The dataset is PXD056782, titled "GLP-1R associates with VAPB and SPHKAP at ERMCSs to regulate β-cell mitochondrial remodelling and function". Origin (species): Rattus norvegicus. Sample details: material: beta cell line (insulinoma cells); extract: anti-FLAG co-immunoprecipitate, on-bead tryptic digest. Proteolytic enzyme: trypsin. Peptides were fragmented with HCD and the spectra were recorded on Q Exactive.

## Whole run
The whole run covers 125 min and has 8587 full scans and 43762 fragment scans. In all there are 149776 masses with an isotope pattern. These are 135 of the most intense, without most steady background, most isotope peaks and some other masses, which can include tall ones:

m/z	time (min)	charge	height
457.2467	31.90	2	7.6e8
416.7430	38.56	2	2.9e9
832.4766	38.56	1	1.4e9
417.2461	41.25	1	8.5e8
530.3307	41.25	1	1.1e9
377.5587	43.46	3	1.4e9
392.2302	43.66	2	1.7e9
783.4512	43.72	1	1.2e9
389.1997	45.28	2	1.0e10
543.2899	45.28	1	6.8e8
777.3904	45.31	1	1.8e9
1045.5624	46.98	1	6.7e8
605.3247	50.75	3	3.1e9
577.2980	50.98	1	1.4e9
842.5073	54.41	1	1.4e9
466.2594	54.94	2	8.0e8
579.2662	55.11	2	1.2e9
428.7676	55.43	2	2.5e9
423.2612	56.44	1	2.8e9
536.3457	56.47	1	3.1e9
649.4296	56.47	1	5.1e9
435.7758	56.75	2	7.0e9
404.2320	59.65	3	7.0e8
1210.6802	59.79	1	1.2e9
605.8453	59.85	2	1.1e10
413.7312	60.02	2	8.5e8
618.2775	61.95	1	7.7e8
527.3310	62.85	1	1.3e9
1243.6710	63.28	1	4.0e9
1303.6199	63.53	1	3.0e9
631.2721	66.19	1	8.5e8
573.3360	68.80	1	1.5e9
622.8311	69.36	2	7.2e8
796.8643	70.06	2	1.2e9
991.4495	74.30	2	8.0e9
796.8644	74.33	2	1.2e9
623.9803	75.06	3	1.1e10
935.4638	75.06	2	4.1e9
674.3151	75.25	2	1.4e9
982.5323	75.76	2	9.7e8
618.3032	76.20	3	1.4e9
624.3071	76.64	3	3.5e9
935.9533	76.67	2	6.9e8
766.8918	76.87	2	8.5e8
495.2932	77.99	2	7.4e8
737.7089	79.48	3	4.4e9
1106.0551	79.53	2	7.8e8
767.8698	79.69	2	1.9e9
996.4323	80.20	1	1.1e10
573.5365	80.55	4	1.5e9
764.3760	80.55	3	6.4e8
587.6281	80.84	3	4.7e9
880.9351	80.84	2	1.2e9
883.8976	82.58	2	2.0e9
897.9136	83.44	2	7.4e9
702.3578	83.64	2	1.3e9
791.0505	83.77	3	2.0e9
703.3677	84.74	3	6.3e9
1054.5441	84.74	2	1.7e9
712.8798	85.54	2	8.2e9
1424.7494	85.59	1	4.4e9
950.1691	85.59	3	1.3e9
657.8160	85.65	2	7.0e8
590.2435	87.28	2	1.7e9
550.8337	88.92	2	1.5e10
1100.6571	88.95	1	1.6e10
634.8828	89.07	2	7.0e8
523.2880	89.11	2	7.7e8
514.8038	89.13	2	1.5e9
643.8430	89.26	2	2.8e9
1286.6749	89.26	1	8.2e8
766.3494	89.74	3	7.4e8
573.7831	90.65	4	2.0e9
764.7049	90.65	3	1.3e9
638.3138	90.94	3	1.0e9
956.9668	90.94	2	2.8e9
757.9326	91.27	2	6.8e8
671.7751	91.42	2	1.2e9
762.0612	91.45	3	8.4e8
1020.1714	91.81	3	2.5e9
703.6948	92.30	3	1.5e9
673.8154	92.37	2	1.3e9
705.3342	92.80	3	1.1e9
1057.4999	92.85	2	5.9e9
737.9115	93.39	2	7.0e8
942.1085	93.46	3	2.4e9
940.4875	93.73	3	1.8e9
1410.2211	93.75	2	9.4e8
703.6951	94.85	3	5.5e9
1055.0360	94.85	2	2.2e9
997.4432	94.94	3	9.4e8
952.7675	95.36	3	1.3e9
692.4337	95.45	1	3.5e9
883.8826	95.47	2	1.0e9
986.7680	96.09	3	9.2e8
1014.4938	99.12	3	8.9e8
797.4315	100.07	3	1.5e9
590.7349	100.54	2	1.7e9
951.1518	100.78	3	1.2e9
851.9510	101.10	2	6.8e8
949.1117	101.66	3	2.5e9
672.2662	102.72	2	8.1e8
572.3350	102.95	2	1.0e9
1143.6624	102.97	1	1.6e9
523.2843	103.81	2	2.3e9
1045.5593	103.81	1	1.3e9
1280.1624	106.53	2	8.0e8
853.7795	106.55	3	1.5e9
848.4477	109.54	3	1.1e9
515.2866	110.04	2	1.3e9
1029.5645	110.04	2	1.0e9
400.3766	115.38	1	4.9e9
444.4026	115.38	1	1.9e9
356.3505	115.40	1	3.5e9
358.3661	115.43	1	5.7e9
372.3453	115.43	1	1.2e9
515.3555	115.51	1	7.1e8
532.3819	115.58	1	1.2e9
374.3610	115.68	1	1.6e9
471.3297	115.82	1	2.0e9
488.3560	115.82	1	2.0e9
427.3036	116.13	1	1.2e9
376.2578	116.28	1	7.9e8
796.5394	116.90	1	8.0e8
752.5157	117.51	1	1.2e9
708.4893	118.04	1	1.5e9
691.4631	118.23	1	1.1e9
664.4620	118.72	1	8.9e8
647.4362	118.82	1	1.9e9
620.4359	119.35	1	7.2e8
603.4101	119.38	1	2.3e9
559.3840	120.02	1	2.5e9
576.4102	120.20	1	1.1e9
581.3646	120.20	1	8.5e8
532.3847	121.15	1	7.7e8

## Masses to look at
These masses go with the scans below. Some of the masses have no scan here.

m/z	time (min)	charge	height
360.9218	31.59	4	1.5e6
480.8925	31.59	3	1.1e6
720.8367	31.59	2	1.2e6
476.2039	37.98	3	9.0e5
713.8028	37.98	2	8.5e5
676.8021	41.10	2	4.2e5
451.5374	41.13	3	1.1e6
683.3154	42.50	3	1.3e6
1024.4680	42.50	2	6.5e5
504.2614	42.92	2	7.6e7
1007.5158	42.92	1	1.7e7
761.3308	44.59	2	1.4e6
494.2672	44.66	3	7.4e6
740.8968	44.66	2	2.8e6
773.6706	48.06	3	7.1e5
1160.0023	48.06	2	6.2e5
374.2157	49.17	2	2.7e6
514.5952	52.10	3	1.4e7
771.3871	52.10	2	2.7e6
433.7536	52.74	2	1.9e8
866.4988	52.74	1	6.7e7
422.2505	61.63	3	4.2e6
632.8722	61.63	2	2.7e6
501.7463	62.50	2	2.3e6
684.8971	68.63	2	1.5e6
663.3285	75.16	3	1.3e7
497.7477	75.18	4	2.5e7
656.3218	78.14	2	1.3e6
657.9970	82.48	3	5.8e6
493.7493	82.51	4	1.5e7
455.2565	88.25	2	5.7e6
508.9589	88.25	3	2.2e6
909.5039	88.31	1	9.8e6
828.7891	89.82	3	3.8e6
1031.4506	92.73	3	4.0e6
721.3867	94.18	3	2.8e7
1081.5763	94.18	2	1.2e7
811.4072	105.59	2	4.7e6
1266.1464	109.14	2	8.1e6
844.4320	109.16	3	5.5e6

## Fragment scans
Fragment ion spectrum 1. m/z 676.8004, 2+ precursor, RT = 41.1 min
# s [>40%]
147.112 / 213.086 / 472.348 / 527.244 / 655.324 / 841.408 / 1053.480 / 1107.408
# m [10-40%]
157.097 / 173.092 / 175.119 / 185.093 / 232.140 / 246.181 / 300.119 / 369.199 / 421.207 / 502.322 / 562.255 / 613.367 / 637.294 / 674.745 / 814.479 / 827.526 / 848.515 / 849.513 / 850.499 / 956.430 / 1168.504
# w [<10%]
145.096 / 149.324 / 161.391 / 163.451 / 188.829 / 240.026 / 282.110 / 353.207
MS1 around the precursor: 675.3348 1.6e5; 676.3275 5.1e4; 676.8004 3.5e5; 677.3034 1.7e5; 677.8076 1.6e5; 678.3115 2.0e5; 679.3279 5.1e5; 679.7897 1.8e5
Proposed sequence: SPDPDWGTQHGR (near certain)
Peak identities:
157.097	a2+
175.119	y1+
185.093	b2+
213.086	int(PD)
232.140	y2+
282.110	b3-H2O+
300.119	b3+
369.199	y3+
421.207	y7++
527.244	y9++
655.324	y6+
841.408	y7+
956.430	y8+
1053.480	y9+
1168.504	y10+

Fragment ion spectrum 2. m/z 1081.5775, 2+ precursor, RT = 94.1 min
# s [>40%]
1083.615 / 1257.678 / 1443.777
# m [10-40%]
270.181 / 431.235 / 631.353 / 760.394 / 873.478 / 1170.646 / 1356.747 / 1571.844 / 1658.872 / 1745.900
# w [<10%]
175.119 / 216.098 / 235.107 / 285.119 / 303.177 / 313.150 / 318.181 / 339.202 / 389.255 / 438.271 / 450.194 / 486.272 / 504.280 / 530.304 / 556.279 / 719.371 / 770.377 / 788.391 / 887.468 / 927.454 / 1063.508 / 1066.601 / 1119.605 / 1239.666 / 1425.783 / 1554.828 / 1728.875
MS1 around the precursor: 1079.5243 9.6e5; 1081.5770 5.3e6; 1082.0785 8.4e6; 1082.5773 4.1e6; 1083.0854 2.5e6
Proposed sequence: VGIFSSQSVSSPLLETVQQR (near certain)
Peak identities:
175.119	y1+
216.098	int(SQ)
235.107	int(FS)
270.181	b3+
303.177	y2+
318.181	int(GIF)
431.235	y3+
486.272	b5-H2O+
504.280	b5+
530.304	y4+
631.353	y5+
719.371	b7+
760.394	y6+
788.391	b8-H2O+
873.478	y7+
887.468	b9-H2O+
1083.615	y9+
1170.646	y10+
1239.666	y11-H2O+
1257.678	y11+
1356.747	y12+
1443.777	y13+
1571.844	y14+
1658.872	y15+
1728.875	y16-NH3+
1745.900	y16+

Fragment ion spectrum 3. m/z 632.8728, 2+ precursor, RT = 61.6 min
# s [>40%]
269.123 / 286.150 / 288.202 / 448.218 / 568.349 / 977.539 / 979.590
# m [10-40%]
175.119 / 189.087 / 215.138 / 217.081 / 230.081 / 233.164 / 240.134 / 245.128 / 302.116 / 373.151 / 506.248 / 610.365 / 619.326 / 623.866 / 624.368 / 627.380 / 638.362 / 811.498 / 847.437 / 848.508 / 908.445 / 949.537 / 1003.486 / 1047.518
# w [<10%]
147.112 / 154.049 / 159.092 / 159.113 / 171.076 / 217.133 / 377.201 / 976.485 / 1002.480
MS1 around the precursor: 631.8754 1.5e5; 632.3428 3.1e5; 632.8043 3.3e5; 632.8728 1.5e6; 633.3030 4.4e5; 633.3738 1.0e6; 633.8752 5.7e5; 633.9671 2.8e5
Proposed sequence: ERPAAIPIEIR (near certain)
Peak identities:
175.119	y1+
240.134	int(PAA)
269.123	b2-NH3+
286.150	b2+
288.202	y2+
568.349	y10++
610.365	a6+
623.866	precursor-H2O++
624.368	precursor-H2O++ 13C
627.380	y5+
638.362	b6+
811.498	y7+
977.539	b9+
979.590	y9+
Likely interfering peptide: SEAEDILETEK, charge 2, m/z 632.30; its peaks: y1+ 147.112, b2+ 217.081, y3+ 377.201, y4+ 506.248, y5+ 619.326, y7+ 847.437, y8+ 976.485, y9+ 1047.518

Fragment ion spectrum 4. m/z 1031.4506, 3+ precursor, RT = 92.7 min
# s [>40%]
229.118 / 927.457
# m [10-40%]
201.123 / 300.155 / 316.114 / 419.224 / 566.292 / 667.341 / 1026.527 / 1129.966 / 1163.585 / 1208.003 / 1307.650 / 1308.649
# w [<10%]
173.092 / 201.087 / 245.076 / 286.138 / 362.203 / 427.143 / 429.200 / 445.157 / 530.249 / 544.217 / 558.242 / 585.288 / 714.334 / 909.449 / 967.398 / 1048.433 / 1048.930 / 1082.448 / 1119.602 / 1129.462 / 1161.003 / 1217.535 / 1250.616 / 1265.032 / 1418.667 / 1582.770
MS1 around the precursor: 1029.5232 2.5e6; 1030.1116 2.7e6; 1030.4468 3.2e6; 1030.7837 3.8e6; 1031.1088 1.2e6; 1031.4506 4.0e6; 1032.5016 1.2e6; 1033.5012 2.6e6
Proposed sequence: unknown

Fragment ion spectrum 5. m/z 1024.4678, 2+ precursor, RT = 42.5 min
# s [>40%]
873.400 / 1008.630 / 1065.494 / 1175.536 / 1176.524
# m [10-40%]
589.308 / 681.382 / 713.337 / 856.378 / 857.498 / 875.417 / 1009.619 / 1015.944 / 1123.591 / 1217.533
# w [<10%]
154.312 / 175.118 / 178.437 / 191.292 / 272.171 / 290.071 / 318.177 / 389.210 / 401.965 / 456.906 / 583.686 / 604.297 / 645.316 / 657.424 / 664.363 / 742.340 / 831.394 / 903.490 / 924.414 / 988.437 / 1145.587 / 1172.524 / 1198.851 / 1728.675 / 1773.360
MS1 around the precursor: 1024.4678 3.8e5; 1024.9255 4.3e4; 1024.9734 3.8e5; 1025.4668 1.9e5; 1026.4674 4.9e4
Proposed sequence: KTEQSAWTQDPGDTNANGK (very likely)
Peak identities:
318.177	y3+
389.210	y4+
604.297	y6+
645.316	b6+
831.394	b7+
856.378	y9-NH3+
873.400	y9+
988.437	y10+
1015.944	precursor-NH3++
1175.536	b10+
1217.533	y12+

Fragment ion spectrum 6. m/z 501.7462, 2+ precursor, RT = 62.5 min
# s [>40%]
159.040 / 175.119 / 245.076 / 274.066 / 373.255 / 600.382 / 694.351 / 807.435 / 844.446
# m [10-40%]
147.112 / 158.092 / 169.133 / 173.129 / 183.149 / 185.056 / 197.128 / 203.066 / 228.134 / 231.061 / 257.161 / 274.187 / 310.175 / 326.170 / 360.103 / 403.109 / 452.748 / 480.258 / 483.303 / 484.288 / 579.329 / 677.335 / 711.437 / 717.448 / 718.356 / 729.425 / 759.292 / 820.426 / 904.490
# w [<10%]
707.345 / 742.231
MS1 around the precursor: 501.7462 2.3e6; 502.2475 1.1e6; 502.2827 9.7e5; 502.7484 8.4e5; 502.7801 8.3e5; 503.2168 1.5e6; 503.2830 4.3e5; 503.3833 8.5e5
Proposed sequence: (carb)-DDEVQVVR (very likely)
Peak identities:
158.092	y1-NH3+
159.040	b1+
175.119	y1+
228.134	int(VQ)
245.076	int(DE)
257.161	y2-NH3+
274.066	b2+
274.187	y2+
373.255	y3+
403.109	b3+
483.303	y4-H2O+
484.288	y4-NH3+
600.382	y5+
729.425	y6+
844.446	y7+

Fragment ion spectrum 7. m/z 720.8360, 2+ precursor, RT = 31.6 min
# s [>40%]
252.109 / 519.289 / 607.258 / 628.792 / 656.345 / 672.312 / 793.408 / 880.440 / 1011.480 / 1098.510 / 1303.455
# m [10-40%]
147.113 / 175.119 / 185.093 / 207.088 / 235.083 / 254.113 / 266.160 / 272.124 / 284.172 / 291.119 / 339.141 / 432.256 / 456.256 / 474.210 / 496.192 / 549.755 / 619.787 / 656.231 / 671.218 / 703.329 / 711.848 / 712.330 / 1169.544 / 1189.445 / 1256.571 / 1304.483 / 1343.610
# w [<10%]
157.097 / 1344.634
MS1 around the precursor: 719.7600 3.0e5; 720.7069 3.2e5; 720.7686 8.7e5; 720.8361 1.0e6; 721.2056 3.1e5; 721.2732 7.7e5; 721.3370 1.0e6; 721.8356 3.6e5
Proposed sequence: PSSASMSHHSSGLR (near certain)
Peak identities:
157.097	a2+
175.119	y1+
185.093	b2+
254.113	b3-H2O+
272.124	b3+
432.256	y4+
519.289	y5+
549.755	y10++
619.787	y12-H2O++
628.792	y12++
656.345	y6+
672.312	y13++
712.330	precursor-NH3++
793.408	y7+
880.440	y8+
1011.480	y9+
1098.510	y10+
1169.544	y11+
1256.571	y12+
1343.610	y13+

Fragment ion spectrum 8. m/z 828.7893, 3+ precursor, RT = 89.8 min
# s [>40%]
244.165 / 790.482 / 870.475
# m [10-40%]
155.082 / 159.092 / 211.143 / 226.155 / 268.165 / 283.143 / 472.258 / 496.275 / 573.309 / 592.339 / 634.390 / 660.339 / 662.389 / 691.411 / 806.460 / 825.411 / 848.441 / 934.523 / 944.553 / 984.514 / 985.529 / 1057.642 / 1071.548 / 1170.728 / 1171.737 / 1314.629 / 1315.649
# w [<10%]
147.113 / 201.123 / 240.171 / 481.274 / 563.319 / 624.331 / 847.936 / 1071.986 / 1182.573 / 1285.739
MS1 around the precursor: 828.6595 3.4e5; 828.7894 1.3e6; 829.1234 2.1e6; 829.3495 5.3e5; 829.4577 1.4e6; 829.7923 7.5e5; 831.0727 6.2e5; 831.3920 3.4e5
Proposed sequence: KPPSAPLVPGLLDQSNPLSTPMPK (near certain)
Peak identities:
147.113	y1+
155.082	int(PG)
201.123	int(LS)
211.143	int(PL)
226.155	b2+
244.165	y2+
268.165	int(PGL)
472.258	y4+
481.274	b5+
496.275	int(PGLLD)
563.319	int(PPSAPL)
573.309	y5+
624.331	int(PGLLDQ)
660.339	y6+
691.411	b7+
790.482	b8+
847.936	y16++
848.441	y16++ 13C
870.475	y8+
944.553	b10+
984.514	y9+
1057.642	b11+
1071.548	y10+
1170.728	b12+
1171.737	b12+ 13C
1182.573	y11-NH3+
1285.739	b13+
1314.629	y12+

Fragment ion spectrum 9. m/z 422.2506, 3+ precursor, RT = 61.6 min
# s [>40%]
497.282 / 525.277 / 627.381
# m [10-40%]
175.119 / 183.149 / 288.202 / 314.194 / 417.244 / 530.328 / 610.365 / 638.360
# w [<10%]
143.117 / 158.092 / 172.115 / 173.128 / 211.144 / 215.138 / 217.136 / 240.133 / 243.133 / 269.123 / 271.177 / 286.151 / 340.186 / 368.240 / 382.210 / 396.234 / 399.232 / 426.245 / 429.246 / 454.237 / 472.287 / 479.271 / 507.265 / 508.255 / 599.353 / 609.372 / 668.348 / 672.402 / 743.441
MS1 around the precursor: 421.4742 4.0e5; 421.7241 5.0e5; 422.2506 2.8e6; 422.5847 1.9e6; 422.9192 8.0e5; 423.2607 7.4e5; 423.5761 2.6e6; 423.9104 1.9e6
Same neutral mass as scan 3, at another charge and at about the same time. Shared peaks include that scan's b2+, b6+, y1+, y2+ and y5+.
Proposed sequence: ERPAAIPIEIR (near certain)
Peak identities:
158.092	y1-NH3+
175.119	y1+
183.149	int(IP-CO)
211.144	int(IP)
215.138	int(IE-CO)
240.133	int(PAA)
243.133	int(IE)
269.123	b2-NH3+
271.177	y2-NH3+
286.151	b2+
288.202	y2+
314.194	y5++
340.186	int(PIE)
396.234	int(RPAA)
399.232	y3-H2O+
417.244	y3+
426.245	a4+
454.237	b4+
497.282	a5+
507.265	b5-H2O+
508.255	b5-NH3+
525.277	b5+
530.328	y4+
609.372	y5-H2O+
610.365	a6+
627.381	y5+
638.360	b6+

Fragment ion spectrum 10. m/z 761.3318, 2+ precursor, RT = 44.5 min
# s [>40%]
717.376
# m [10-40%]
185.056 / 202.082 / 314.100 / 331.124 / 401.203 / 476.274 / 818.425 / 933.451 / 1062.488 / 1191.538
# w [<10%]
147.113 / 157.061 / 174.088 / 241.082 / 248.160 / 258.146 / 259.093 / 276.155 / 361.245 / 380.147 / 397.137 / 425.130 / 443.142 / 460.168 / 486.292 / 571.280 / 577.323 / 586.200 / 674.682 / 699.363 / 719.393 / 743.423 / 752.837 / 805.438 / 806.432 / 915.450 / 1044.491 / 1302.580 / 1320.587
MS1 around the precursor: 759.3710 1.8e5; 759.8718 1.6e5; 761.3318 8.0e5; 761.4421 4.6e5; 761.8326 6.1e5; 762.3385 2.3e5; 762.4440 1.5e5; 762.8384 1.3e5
Proposed sequence: SNEEEDTPGSSLEK (near certain)
Peak identities:
147.113	y1+
174.088	a2+
185.056	b2-NH3+
202.082	b2+
241.082	int(EE-H2O)
258.146	y2-H2O+
259.093	int(EE)
276.155	y2+
314.100	b3-NH3+
331.124	b3+
401.203	y8-NH3++
443.142	b4-NH3+
460.168	b4+
476.274	y4+
699.363	y7-H2O+
717.376	y7+
818.425	y8+
915.450	y9-H2O+
933.451	y9+
1044.491	y10-H2O+
1062.488	y10+
1191.538	y11+
1302.580	y12-H2O+
1320.587	y12+

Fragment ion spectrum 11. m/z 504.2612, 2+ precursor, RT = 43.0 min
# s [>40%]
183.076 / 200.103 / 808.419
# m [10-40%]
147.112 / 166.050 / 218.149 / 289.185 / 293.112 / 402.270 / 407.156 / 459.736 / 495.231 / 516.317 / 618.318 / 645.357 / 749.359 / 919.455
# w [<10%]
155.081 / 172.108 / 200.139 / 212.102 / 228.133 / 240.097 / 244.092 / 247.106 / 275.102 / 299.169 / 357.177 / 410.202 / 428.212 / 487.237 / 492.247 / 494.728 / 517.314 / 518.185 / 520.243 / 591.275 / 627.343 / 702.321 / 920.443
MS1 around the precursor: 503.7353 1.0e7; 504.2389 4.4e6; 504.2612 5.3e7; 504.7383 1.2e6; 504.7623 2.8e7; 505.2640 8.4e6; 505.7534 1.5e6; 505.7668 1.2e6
Proposed sequence: AQYENIAAK (near certain)
Peak identities:
147.112	y1+
172.108	a2+
183.076	b2-NH3+
200.103	b2+
200.139	y2-H2O+
218.149	y2+
228.133	int(NI)
244.092	int(EN)
275.102	int(YE-H2O)
289.185	y3+
293.112	int(YE)
299.169	int(NIA)
357.177	int(ENI)
402.270	y4+
407.156	int(YEN)
428.212	int(ENIA)
459.736	y8-H2O++
516.317	y5+
520.243	int(YENI)
627.343	y6-H2O+
645.357	y6+
808.419	y7+
919.455	y8-NH3+

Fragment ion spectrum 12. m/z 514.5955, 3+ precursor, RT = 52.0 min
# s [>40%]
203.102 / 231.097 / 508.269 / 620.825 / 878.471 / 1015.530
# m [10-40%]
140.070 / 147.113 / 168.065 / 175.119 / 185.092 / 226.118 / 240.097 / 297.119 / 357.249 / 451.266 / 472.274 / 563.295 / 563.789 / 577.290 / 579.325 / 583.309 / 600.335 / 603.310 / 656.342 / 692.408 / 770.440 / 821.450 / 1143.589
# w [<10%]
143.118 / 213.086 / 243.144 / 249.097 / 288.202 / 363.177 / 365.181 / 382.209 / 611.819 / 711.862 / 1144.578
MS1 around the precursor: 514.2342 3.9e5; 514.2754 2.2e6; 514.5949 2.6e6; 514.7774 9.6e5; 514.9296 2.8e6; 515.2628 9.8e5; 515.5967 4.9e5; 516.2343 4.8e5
Proposed sequence: TEAPQHGELQYLR (near certain)
Peak identities:
175.119	y1+
203.102	a2+
213.086	b2-H2O+
226.118	int(PQ)
231.097	b2+
288.202	y2+
363.177	int(PQH)
451.266	y3+
508.269	y8++
563.295	y9-H2O++
563.789	y9-NH3++
579.325	y4+
611.819	y10-H2O++
620.825	y10++
656.342	y11++
692.408	y5+
711.862	y12-H2O++
821.450	y6+
878.471	y7+
1015.530	y8+
1143.589	y9+

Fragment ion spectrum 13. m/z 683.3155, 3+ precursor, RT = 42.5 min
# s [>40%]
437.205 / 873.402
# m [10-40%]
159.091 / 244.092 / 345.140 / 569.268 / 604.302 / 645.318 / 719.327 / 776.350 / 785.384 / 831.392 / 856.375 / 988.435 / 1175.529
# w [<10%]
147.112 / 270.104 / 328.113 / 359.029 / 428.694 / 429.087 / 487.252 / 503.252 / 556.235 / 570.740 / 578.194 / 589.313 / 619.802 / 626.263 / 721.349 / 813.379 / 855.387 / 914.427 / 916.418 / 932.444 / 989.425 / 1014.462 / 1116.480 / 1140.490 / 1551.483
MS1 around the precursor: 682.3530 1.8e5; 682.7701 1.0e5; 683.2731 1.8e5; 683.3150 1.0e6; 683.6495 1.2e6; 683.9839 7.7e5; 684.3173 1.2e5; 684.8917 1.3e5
Same neutral mass as scan 5, at another charge and at about the same time. Shared peaks include scan 5's b6+, b7+, b10+, y6+, y9+ and y10+.
Proposed sequence: KTEQSAWTQDPGDTNANGK (near certain)
Peak identities:
147.112	y1+
159.091	W immonium
244.092	int(QD)
345.140	int(EQS)
428.694	y9-NH3++
437.205	y9++
487.252	b4+
503.252	y5+
556.235	int(PGDTNA)
604.302	y6+
645.318	b6+
719.327	y7+
776.350	y8+
813.379	b7-H2O+
831.392	b7+
855.387	y9-H2O+
856.375	y9-NH3+
873.402	y9+
914.427	b8-H2O+
932.444	b8+
988.435	y10+
1116.480	y11+
1175.529	b10+

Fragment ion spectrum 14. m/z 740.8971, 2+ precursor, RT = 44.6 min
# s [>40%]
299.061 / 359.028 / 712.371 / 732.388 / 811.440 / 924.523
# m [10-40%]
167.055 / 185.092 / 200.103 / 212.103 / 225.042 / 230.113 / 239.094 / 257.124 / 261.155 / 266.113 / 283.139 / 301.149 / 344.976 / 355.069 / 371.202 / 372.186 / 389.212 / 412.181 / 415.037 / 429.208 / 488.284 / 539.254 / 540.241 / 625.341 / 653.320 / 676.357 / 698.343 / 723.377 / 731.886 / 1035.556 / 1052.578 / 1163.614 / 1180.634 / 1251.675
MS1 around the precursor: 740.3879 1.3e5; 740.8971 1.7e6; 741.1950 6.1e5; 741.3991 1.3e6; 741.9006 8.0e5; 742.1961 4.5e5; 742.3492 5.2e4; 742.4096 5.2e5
Proposed sequence: QTAQQIVSHVQNK (near certain)
Peak identities:
200.103	int(AQ)
212.103	b2-H2O+
230.113	b2+
257.124	int(QQ)
261.155	y2+
283.139	b3-H2O+
301.149	b3+
371.202	y3-H2O+
372.186	y3-NH3+
389.212	y3+
412.181	b4-NH3+
429.208	b4+
488.284	y4+
539.254	b5-H2O+
540.241	b5-NH3+
625.341	y5+
653.320	b6-NH3+
712.371	y6+
731.886	precursor-H2O++
732.388	precursor-NH3++
811.440	y7+
924.523	y8+
1035.556	y9-NH3+
1052.578	y9+
1163.614	y10-NH3+
1180.634	y10+
1251.675	y11+

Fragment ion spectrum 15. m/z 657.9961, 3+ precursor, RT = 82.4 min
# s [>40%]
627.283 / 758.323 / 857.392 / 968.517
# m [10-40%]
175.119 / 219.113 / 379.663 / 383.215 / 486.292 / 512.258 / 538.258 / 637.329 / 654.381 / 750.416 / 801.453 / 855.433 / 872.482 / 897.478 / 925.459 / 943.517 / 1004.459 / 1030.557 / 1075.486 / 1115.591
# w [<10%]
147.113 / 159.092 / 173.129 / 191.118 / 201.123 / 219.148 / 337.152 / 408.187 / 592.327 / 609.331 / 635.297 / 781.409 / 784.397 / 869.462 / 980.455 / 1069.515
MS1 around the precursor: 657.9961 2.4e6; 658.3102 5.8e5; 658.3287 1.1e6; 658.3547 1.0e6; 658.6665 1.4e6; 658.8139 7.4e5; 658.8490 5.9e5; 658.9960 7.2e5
Proposed sequence: LGTHEVIFAFVMDEHAR (near certain)
Peak identities:
175.119	y1+
191.118	int(FA-CO)
219.113	int(FA)
379.663	y6++
383.215	y3+
512.258	y4+
538.258	b5+
609.331	a6+
627.283	y5+
637.329	b6+
750.416	b7+
758.323	y6+
857.392	y7+
897.478	b8+
968.517	b9+
1004.459	y8+
1075.486	y9+
1115.591	b10+

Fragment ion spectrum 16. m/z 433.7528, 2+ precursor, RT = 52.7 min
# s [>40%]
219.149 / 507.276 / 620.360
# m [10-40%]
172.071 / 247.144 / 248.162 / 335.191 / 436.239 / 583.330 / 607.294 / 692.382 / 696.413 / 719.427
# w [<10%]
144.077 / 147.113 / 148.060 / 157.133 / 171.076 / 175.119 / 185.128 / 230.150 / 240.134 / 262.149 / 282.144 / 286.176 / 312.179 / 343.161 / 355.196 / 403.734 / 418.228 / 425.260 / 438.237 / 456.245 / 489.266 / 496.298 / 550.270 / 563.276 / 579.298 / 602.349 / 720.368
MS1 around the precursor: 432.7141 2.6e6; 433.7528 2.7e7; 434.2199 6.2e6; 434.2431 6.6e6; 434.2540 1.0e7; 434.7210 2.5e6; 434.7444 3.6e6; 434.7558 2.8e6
Proposed sequence: FVIATSTK (near certain)
Peak identities:
147.113	y1+
157.133	int(IA-CO)
185.128	int(IA)
219.149	a2+
230.150	y2-H2O+
247.144	b2+
248.162	y2+
286.176	int(IAT)
335.191	y3+
418.228	y4-H2O+
436.239	y4+
489.266	y5-H2O+
507.276	y5+
602.349	y6-H2O+
620.360	y6+
719.427	y7+

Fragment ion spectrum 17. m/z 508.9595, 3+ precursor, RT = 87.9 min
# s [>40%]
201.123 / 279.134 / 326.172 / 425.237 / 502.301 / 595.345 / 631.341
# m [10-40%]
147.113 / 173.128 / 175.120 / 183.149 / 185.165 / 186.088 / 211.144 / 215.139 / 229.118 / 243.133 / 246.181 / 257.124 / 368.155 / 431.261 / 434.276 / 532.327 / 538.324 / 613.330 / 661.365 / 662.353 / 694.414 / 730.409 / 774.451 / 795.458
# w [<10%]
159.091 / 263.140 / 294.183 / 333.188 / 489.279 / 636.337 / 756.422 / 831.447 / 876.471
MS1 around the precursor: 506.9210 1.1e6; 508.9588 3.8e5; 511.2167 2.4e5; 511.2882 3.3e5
Proposed sequence: DPIVIGVTVEAGQVK (near certain)
Peak identities:
147.113	y1+
173.128	int(VT-CO)
183.149	int(PI-CO)
186.088	int(GQ)
201.123	int(VT)
211.144	int(PI)
229.118	int(VE)
246.181	y2+
257.124	int(AGQ)
326.172	b3+
425.237	b4+
431.261	y4+
502.301	y5+
538.324	b5+
595.345	b6+
613.330	y6-H2O+
631.341	y6+
694.414	b7+
730.409	y7+
795.458	b8+

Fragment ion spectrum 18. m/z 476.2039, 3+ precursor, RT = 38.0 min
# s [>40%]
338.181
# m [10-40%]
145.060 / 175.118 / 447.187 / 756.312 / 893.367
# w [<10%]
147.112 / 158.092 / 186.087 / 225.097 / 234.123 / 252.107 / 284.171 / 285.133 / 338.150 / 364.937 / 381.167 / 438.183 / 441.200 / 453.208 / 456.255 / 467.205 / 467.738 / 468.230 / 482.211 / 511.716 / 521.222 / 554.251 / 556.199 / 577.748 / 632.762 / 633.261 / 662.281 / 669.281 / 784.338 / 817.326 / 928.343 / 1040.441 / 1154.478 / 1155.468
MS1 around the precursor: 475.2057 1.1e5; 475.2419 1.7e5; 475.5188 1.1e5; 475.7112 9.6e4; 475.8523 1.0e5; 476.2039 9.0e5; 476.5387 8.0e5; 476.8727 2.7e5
Proposed sequence: SGQNFHSDTDYR (near certain)
Peak identities:
145.060	b2+
158.092	y1-NH3+
175.118	y1+
186.087	int(GQ)
225.097	int(HS)
285.133	int(FH)
338.181	y2+
438.183	y7-H2O++
447.187	y7++
453.208	y3+
511.716	y8-H2O++
554.251	y4+
577.748	y9++
632.762	y10-H2O++
633.261	y10-NH3++
669.281	y5+
756.312	y6+
893.367	y7+
1040.441	y8+
1154.478	y9+

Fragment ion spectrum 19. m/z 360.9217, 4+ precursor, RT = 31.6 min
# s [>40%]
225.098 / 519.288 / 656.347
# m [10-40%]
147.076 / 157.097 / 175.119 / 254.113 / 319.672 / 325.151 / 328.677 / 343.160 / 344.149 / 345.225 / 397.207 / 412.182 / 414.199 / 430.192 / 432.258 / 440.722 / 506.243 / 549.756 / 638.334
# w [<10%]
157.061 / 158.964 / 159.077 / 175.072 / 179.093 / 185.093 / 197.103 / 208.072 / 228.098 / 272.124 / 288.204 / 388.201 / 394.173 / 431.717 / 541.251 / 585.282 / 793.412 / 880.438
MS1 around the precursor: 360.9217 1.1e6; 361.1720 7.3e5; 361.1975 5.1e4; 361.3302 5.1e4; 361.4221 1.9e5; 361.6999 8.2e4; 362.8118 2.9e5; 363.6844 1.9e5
The same neutral mass as scan 7, at another charge and at about the same time. The peaks in common include that scan's b3+, y1+, y4+, y5+, y6+, y7+, y8+ and y10++.
Proposed sequence: PSSASMSHHSSGLR (near certain)
Peak identities:
147.076	int(SS-CO)
157.061	int(SS-H2O)
157.097	a2+
159.077	int(SA)
175.072	int(SS)
175.119	y1+
185.093	b2+
197.103	int(SH-CO)
225.098	int(SH)
254.113	b3-H2O+
272.124	b3+
288.204	y2+
319.672	y6-H2O++
325.151	b4-H2O+
328.677	y6++
343.160	b4+
345.225	y3+
388.201	y7-H2O++
397.207	y7++
412.182	b5-H2O+
430.192	b5+
431.717	y8-H2O++
432.258	y4+
440.722	y8++
506.243	y9++
519.288	y5+
541.251	y10-NH3++
549.756	y10++
585.282	y11++
638.334	y6-H2O+
656.347	y6+
793.412	y7+
880.438	y8+

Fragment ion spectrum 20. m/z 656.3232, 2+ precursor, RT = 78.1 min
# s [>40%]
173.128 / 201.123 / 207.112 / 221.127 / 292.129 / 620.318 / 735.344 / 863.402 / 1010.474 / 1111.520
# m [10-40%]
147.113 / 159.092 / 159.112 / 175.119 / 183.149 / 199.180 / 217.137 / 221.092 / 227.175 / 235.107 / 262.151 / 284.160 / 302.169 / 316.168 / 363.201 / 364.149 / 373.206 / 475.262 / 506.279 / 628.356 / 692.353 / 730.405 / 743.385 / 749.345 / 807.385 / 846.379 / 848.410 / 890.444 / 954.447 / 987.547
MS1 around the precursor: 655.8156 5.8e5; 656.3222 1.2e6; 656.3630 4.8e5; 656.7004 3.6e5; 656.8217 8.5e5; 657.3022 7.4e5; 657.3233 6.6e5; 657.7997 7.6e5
Proposed sequence: SLTFQDMNLSR (near certain)
Peak identities:
173.128	a2+
175.119	y1+
201.123	b2+
262.151	y2+
284.160	b3-H2O+
302.169	b3+
620.318	y5+
735.344	y6+
846.379	y7-NH3+
863.402	y7+
1010.474	y8+
1111.520	y9+

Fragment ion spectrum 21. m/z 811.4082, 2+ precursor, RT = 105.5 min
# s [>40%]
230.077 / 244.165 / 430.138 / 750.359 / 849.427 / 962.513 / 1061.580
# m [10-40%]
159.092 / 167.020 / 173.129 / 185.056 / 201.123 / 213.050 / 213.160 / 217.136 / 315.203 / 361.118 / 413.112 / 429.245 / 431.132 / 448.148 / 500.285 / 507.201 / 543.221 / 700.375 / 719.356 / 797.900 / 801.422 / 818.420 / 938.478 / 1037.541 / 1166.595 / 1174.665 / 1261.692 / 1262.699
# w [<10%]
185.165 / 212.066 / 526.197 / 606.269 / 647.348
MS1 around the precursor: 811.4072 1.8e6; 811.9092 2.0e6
Proposed sequence: DNMSIVLVCFANAPK (near certain)
Peak identities:
173.129	int(SI-CO)
185.165	int(IV-CO)
201.123	int(SI)
212.066	b2-H2O+
213.050	b2-NH3+
213.160	int(IV)
230.077	b2+
244.165	y2+
315.203	y3+
361.118	b3+
429.245	y4+
430.138	b4-H2O+
448.148	b4+
500.285	y5+
543.221	b5-H2O+
647.348	y6+
750.359	y7+
849.427	y8+
962.513	y9+
1061.580	y10+
1174.665	y11+
1261.692	y12+
1262.699	y12+ 13C

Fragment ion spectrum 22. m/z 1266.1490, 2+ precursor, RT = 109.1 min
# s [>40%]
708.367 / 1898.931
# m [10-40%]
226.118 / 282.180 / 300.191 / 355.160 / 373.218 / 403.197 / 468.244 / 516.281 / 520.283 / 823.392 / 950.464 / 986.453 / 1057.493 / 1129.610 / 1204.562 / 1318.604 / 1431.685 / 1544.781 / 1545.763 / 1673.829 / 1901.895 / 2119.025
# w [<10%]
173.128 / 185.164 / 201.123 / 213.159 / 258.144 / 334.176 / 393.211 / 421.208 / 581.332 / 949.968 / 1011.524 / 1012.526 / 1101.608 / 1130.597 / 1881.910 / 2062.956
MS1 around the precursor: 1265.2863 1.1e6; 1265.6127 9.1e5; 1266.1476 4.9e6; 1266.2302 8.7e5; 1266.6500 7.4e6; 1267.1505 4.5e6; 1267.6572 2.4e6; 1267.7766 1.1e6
Proposed sequence: LVSIGYPQELLNFAYDSTFPTR (near certain)
Peak identities:
173.128	int(SI-CO)
185.164	a2+
201.123	int(SI)
213.159	b2+
226.118	int(PQ)
258.144	int(SIG)
282.180	b3-H2O+
300.191	b3+
334.176	int(IGY)
355.160	int(PQE)
373.218	y3+
421.208	int(SIGY)
468.244	int(PQEL)
520.283	y4+
581.332	int(PQELL)
708.367	y6+
823.392	y7+
949.968	y16++
950.464	y16++ 13C
986.453	y8+
1057.493	y9+
1204.562	y10+
1318.604	y11+
1431.685	y12+
1544.781	y13+
1673.829	y14+
1881.910	y16-NH3+
1898.931	y16+
2119.025	y18+

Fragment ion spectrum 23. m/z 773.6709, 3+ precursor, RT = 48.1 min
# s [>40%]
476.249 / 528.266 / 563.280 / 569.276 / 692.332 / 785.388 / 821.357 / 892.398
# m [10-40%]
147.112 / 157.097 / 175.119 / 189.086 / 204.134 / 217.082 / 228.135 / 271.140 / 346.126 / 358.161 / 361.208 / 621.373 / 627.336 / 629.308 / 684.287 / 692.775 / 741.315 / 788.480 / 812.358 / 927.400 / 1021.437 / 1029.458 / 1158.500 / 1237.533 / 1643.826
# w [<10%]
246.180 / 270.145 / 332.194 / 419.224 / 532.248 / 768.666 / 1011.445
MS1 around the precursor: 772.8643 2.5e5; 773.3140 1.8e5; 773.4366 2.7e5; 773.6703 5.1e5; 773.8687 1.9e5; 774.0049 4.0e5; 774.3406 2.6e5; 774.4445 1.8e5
Proposed sequence: (carb)-LNPNKDNDGASEEAEESGSQGK (very likely)
Peak identities:
147.112	y1+
157.097	b1+
189.086	int(SE-CO)
204.134	y2+
217.082	int(SE)
271.140	b2+
332.194	y3+
346.126	int(SEE)
419.224	y4+
476.249	y5+
563.280	y6+
692.332	y7+
741.315	b14-NH3++
821.357	y8+
892.398	y9+
1011.445	b9+
1021.437	y10+
1237.533	y12+

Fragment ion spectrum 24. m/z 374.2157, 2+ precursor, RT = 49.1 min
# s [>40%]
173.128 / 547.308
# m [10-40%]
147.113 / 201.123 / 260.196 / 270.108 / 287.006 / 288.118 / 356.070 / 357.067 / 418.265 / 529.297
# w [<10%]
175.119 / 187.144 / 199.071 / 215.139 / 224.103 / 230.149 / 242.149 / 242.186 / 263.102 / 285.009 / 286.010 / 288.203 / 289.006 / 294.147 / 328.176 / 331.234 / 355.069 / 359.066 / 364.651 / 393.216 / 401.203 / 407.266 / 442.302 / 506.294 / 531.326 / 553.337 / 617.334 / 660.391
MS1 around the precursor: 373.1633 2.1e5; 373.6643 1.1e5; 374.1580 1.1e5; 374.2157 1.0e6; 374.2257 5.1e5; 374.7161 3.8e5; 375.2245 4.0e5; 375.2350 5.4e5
Proposed sequence: SLESALK (near certain)
Peak identities:
147.113	y1+
173.128	a2+
201.123	b2+
242.186	y2-H2O+
260.196	y2+
270.108	int(ESA-H2O)
288.118	int(ESA)
331.234	y3+
401.203	int(LESA)
418.265	y4+
529.297	y5-H2O+
547.308	y5+
660.391	y6+

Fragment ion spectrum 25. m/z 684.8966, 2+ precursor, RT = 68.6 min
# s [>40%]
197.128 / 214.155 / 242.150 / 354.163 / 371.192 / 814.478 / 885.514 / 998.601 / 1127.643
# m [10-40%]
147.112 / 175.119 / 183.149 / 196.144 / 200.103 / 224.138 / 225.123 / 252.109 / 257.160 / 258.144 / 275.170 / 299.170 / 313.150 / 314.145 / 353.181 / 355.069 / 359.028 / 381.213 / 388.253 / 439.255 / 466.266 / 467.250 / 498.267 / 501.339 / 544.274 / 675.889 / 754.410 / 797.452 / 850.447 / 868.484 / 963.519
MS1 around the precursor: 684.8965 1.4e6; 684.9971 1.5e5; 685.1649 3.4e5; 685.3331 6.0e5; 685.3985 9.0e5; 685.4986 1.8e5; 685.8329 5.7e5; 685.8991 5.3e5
Proposed sequence: QLEIAQGQILQK (near certain)
Peak identities:
147.112	y1+
200.103	int(AQ)
214.155	a2+
224.138	b2-H2O+
225.123	b2-NH3+
242.150	b2+
257.160	y2-H2O+
258.144	y2-NH3+
275.170	y2+
299.170	int(GQI)
314.145	int(QGQ)
353.181	b3-H2O+
354.163	b3-NH3+
371.192	b3+
388.253	y3+
466.266	b4-H2O+
467.250	b4-NH3+
501.339	y4+
675.889	precursor-H2O++
797.452	y7-NH3+
814.478	y7+
850.447	b8-H2O+
868.484	y8-NH3+
885.514	y8+
963.519	b9-H2O+
998.601	y9+
1127.643	y10+

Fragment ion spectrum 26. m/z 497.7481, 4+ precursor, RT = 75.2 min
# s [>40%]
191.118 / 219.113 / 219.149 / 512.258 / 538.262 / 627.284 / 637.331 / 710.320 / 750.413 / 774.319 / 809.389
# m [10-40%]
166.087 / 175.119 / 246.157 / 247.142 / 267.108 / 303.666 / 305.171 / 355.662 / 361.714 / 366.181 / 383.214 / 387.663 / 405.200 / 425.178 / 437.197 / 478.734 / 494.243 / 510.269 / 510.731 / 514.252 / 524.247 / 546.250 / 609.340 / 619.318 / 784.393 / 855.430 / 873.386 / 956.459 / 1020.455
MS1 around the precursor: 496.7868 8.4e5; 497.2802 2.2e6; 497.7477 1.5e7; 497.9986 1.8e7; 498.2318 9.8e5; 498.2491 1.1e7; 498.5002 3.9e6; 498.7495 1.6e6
Relative to scan 15, the neutral mass is about 16.00 Da heavier. Recurring here: that scan's b5+, b6+, b7+, y1+, y3+, y4+ and y5+. Shifted by that mass, divided by the ion's charge: scan 15's y6+ to 774.319, y6++ to 387.663, y7+ to 873.386, y8+ to 1020.455.
Proposed sequence: LGTHEVIFAFVM(ox)DEHAR (near certain)
Peak identities:
175.119	y1+
191.118	int(FA-CO)
219.113	int(FA)
219.149	int(FV-CO)
246.157	y2+
247.142	int(FV)
267.108	int(HE)
355.662	y6-CH4SO++
366.181	int(FAF)
383.214	y3+
387.663	y6++
405.200	y7-CH4SO++
425.178	int(GTHE)
437.197	y7++
478.734	y8-CH4SO++
494.243	y4-H2O+
510.269	a5+
510.731	y8++
512.258	y4+
514.252	y9-CH4SO++
538.262	b5+
546.250	y9++
619.318	b6-H2O+
627.284	y5+
637.331	b6+
710.320	y6-CH4SO+
750.413	b7+
774.319	y6+
809.389	y7-CH4SO+
873.386	y7+
956.459	y8-CH4SO+
1020.455	y8+

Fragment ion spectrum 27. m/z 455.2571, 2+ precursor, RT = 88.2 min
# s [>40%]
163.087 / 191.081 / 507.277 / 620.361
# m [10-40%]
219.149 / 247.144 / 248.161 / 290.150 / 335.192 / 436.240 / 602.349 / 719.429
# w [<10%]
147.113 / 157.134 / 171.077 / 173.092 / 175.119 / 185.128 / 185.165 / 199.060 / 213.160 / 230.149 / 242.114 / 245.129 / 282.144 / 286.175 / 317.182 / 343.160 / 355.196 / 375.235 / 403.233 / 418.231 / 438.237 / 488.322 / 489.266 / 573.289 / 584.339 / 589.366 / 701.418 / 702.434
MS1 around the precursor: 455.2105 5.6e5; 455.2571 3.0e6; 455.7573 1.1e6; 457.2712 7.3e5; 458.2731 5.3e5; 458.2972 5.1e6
Relative to scan 16, the neutral mass is about 43.01 Da heavier. Shared peaks include scan 16's y1+, y2+, y3+, y4+, y5+, y6+ and y7+. Moved by the same mass: scan 16's b2+ to 290.150.
Proposed sequence: (carb)-FVIATSTK (very likely)
Peak identities:
147.113	y1+
157.134	int(IA-CO)
163.087	a1+
173.092	int(AT)
185.128	int(IA)
185.165	int(VI-CO)
191.081	b1+
213.160	int(VI)
230.149	y2-H2O+
248.161	y2+
286.175	int(IAT)
290.150	b2+
317.182	y3-H2O+
335.192	y3+
375.235	a3+
403.233	b3+
418.231	y4-H2O+
436.240	y4+
489.266	y5-H2O+
507.277	y5+
602.349	y6-H2O+
620.361	y6+
701.418	y7-H2O+
719.429	y7+

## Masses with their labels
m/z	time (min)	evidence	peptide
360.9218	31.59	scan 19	PSSASMSHHSSGLR
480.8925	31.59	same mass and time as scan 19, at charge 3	PSSASMSHHSSGLR
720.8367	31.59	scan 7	PSSASMSHHSSGLR
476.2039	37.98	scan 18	SGQNFHSDTDYR
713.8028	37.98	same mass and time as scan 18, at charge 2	SGQNFHSDTDYR
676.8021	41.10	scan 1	SPDPDWGTQHGR
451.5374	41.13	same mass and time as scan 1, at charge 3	SPDPDWGTQHGR
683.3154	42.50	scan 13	KTEQSAWTQDPGDTNANGK
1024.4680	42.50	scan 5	KTEQSAWTQDPGDTNANGK
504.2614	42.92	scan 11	AQYENIAAK
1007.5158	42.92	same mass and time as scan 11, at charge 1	AQYENIAAK
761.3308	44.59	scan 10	SNEEEDTPGSSLEK
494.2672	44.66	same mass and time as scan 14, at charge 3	QTAQQIVSHVQNK
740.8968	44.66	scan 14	QTAQQIVSHVQNK
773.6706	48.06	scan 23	(carb)-LNPNKDNDGASEEAEESGSQGK
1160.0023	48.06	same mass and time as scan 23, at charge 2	(carb)-LNPNKDNDGASEEAEESGSQGK
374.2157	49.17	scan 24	SLESALK
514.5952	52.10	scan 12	TEAPQHGELQYLR
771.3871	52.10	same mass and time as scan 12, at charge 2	TEAPQHGELQYLR
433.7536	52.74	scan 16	FVIATSTK
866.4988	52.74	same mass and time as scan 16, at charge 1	FVIATSTK
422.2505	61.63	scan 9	ERPAAIPIEIR
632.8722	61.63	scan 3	ERPAAIPIEIR
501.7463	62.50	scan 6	(carb)-DDEVQVVR
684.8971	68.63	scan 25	QLEIAQGQILQK
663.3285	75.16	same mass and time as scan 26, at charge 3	LGTHEVIFAFVM(ox)DEHAR
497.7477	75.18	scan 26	LGTHEVIFAFVM(ox)DEHAR
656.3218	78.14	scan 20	SLTFQDMNLSR
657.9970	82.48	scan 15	LGTHEVIFAFVMDEHAR
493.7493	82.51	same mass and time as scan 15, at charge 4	LGTHEVIFAFVMDEHAR
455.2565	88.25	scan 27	(carb)-FVIATSTK
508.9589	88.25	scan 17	DPIVIGVTVEAGQVK
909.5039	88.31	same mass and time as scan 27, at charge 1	(carb)-FVIATSTK
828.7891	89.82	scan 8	KPPSAPLVPGLLDQSNPLSTPMPK
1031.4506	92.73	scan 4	unknown
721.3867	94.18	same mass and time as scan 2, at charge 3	VGIFSSQSVSSPLLETVQQR
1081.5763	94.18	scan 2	VGIFSSQSVSSPLLETVQQR
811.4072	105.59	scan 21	DNMSIVLVCFANAPK
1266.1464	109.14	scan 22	LVSIGYPQELLNFAYDSTFPTR
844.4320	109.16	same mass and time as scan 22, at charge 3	LVSIGYPQELLNFAYDSTFPTR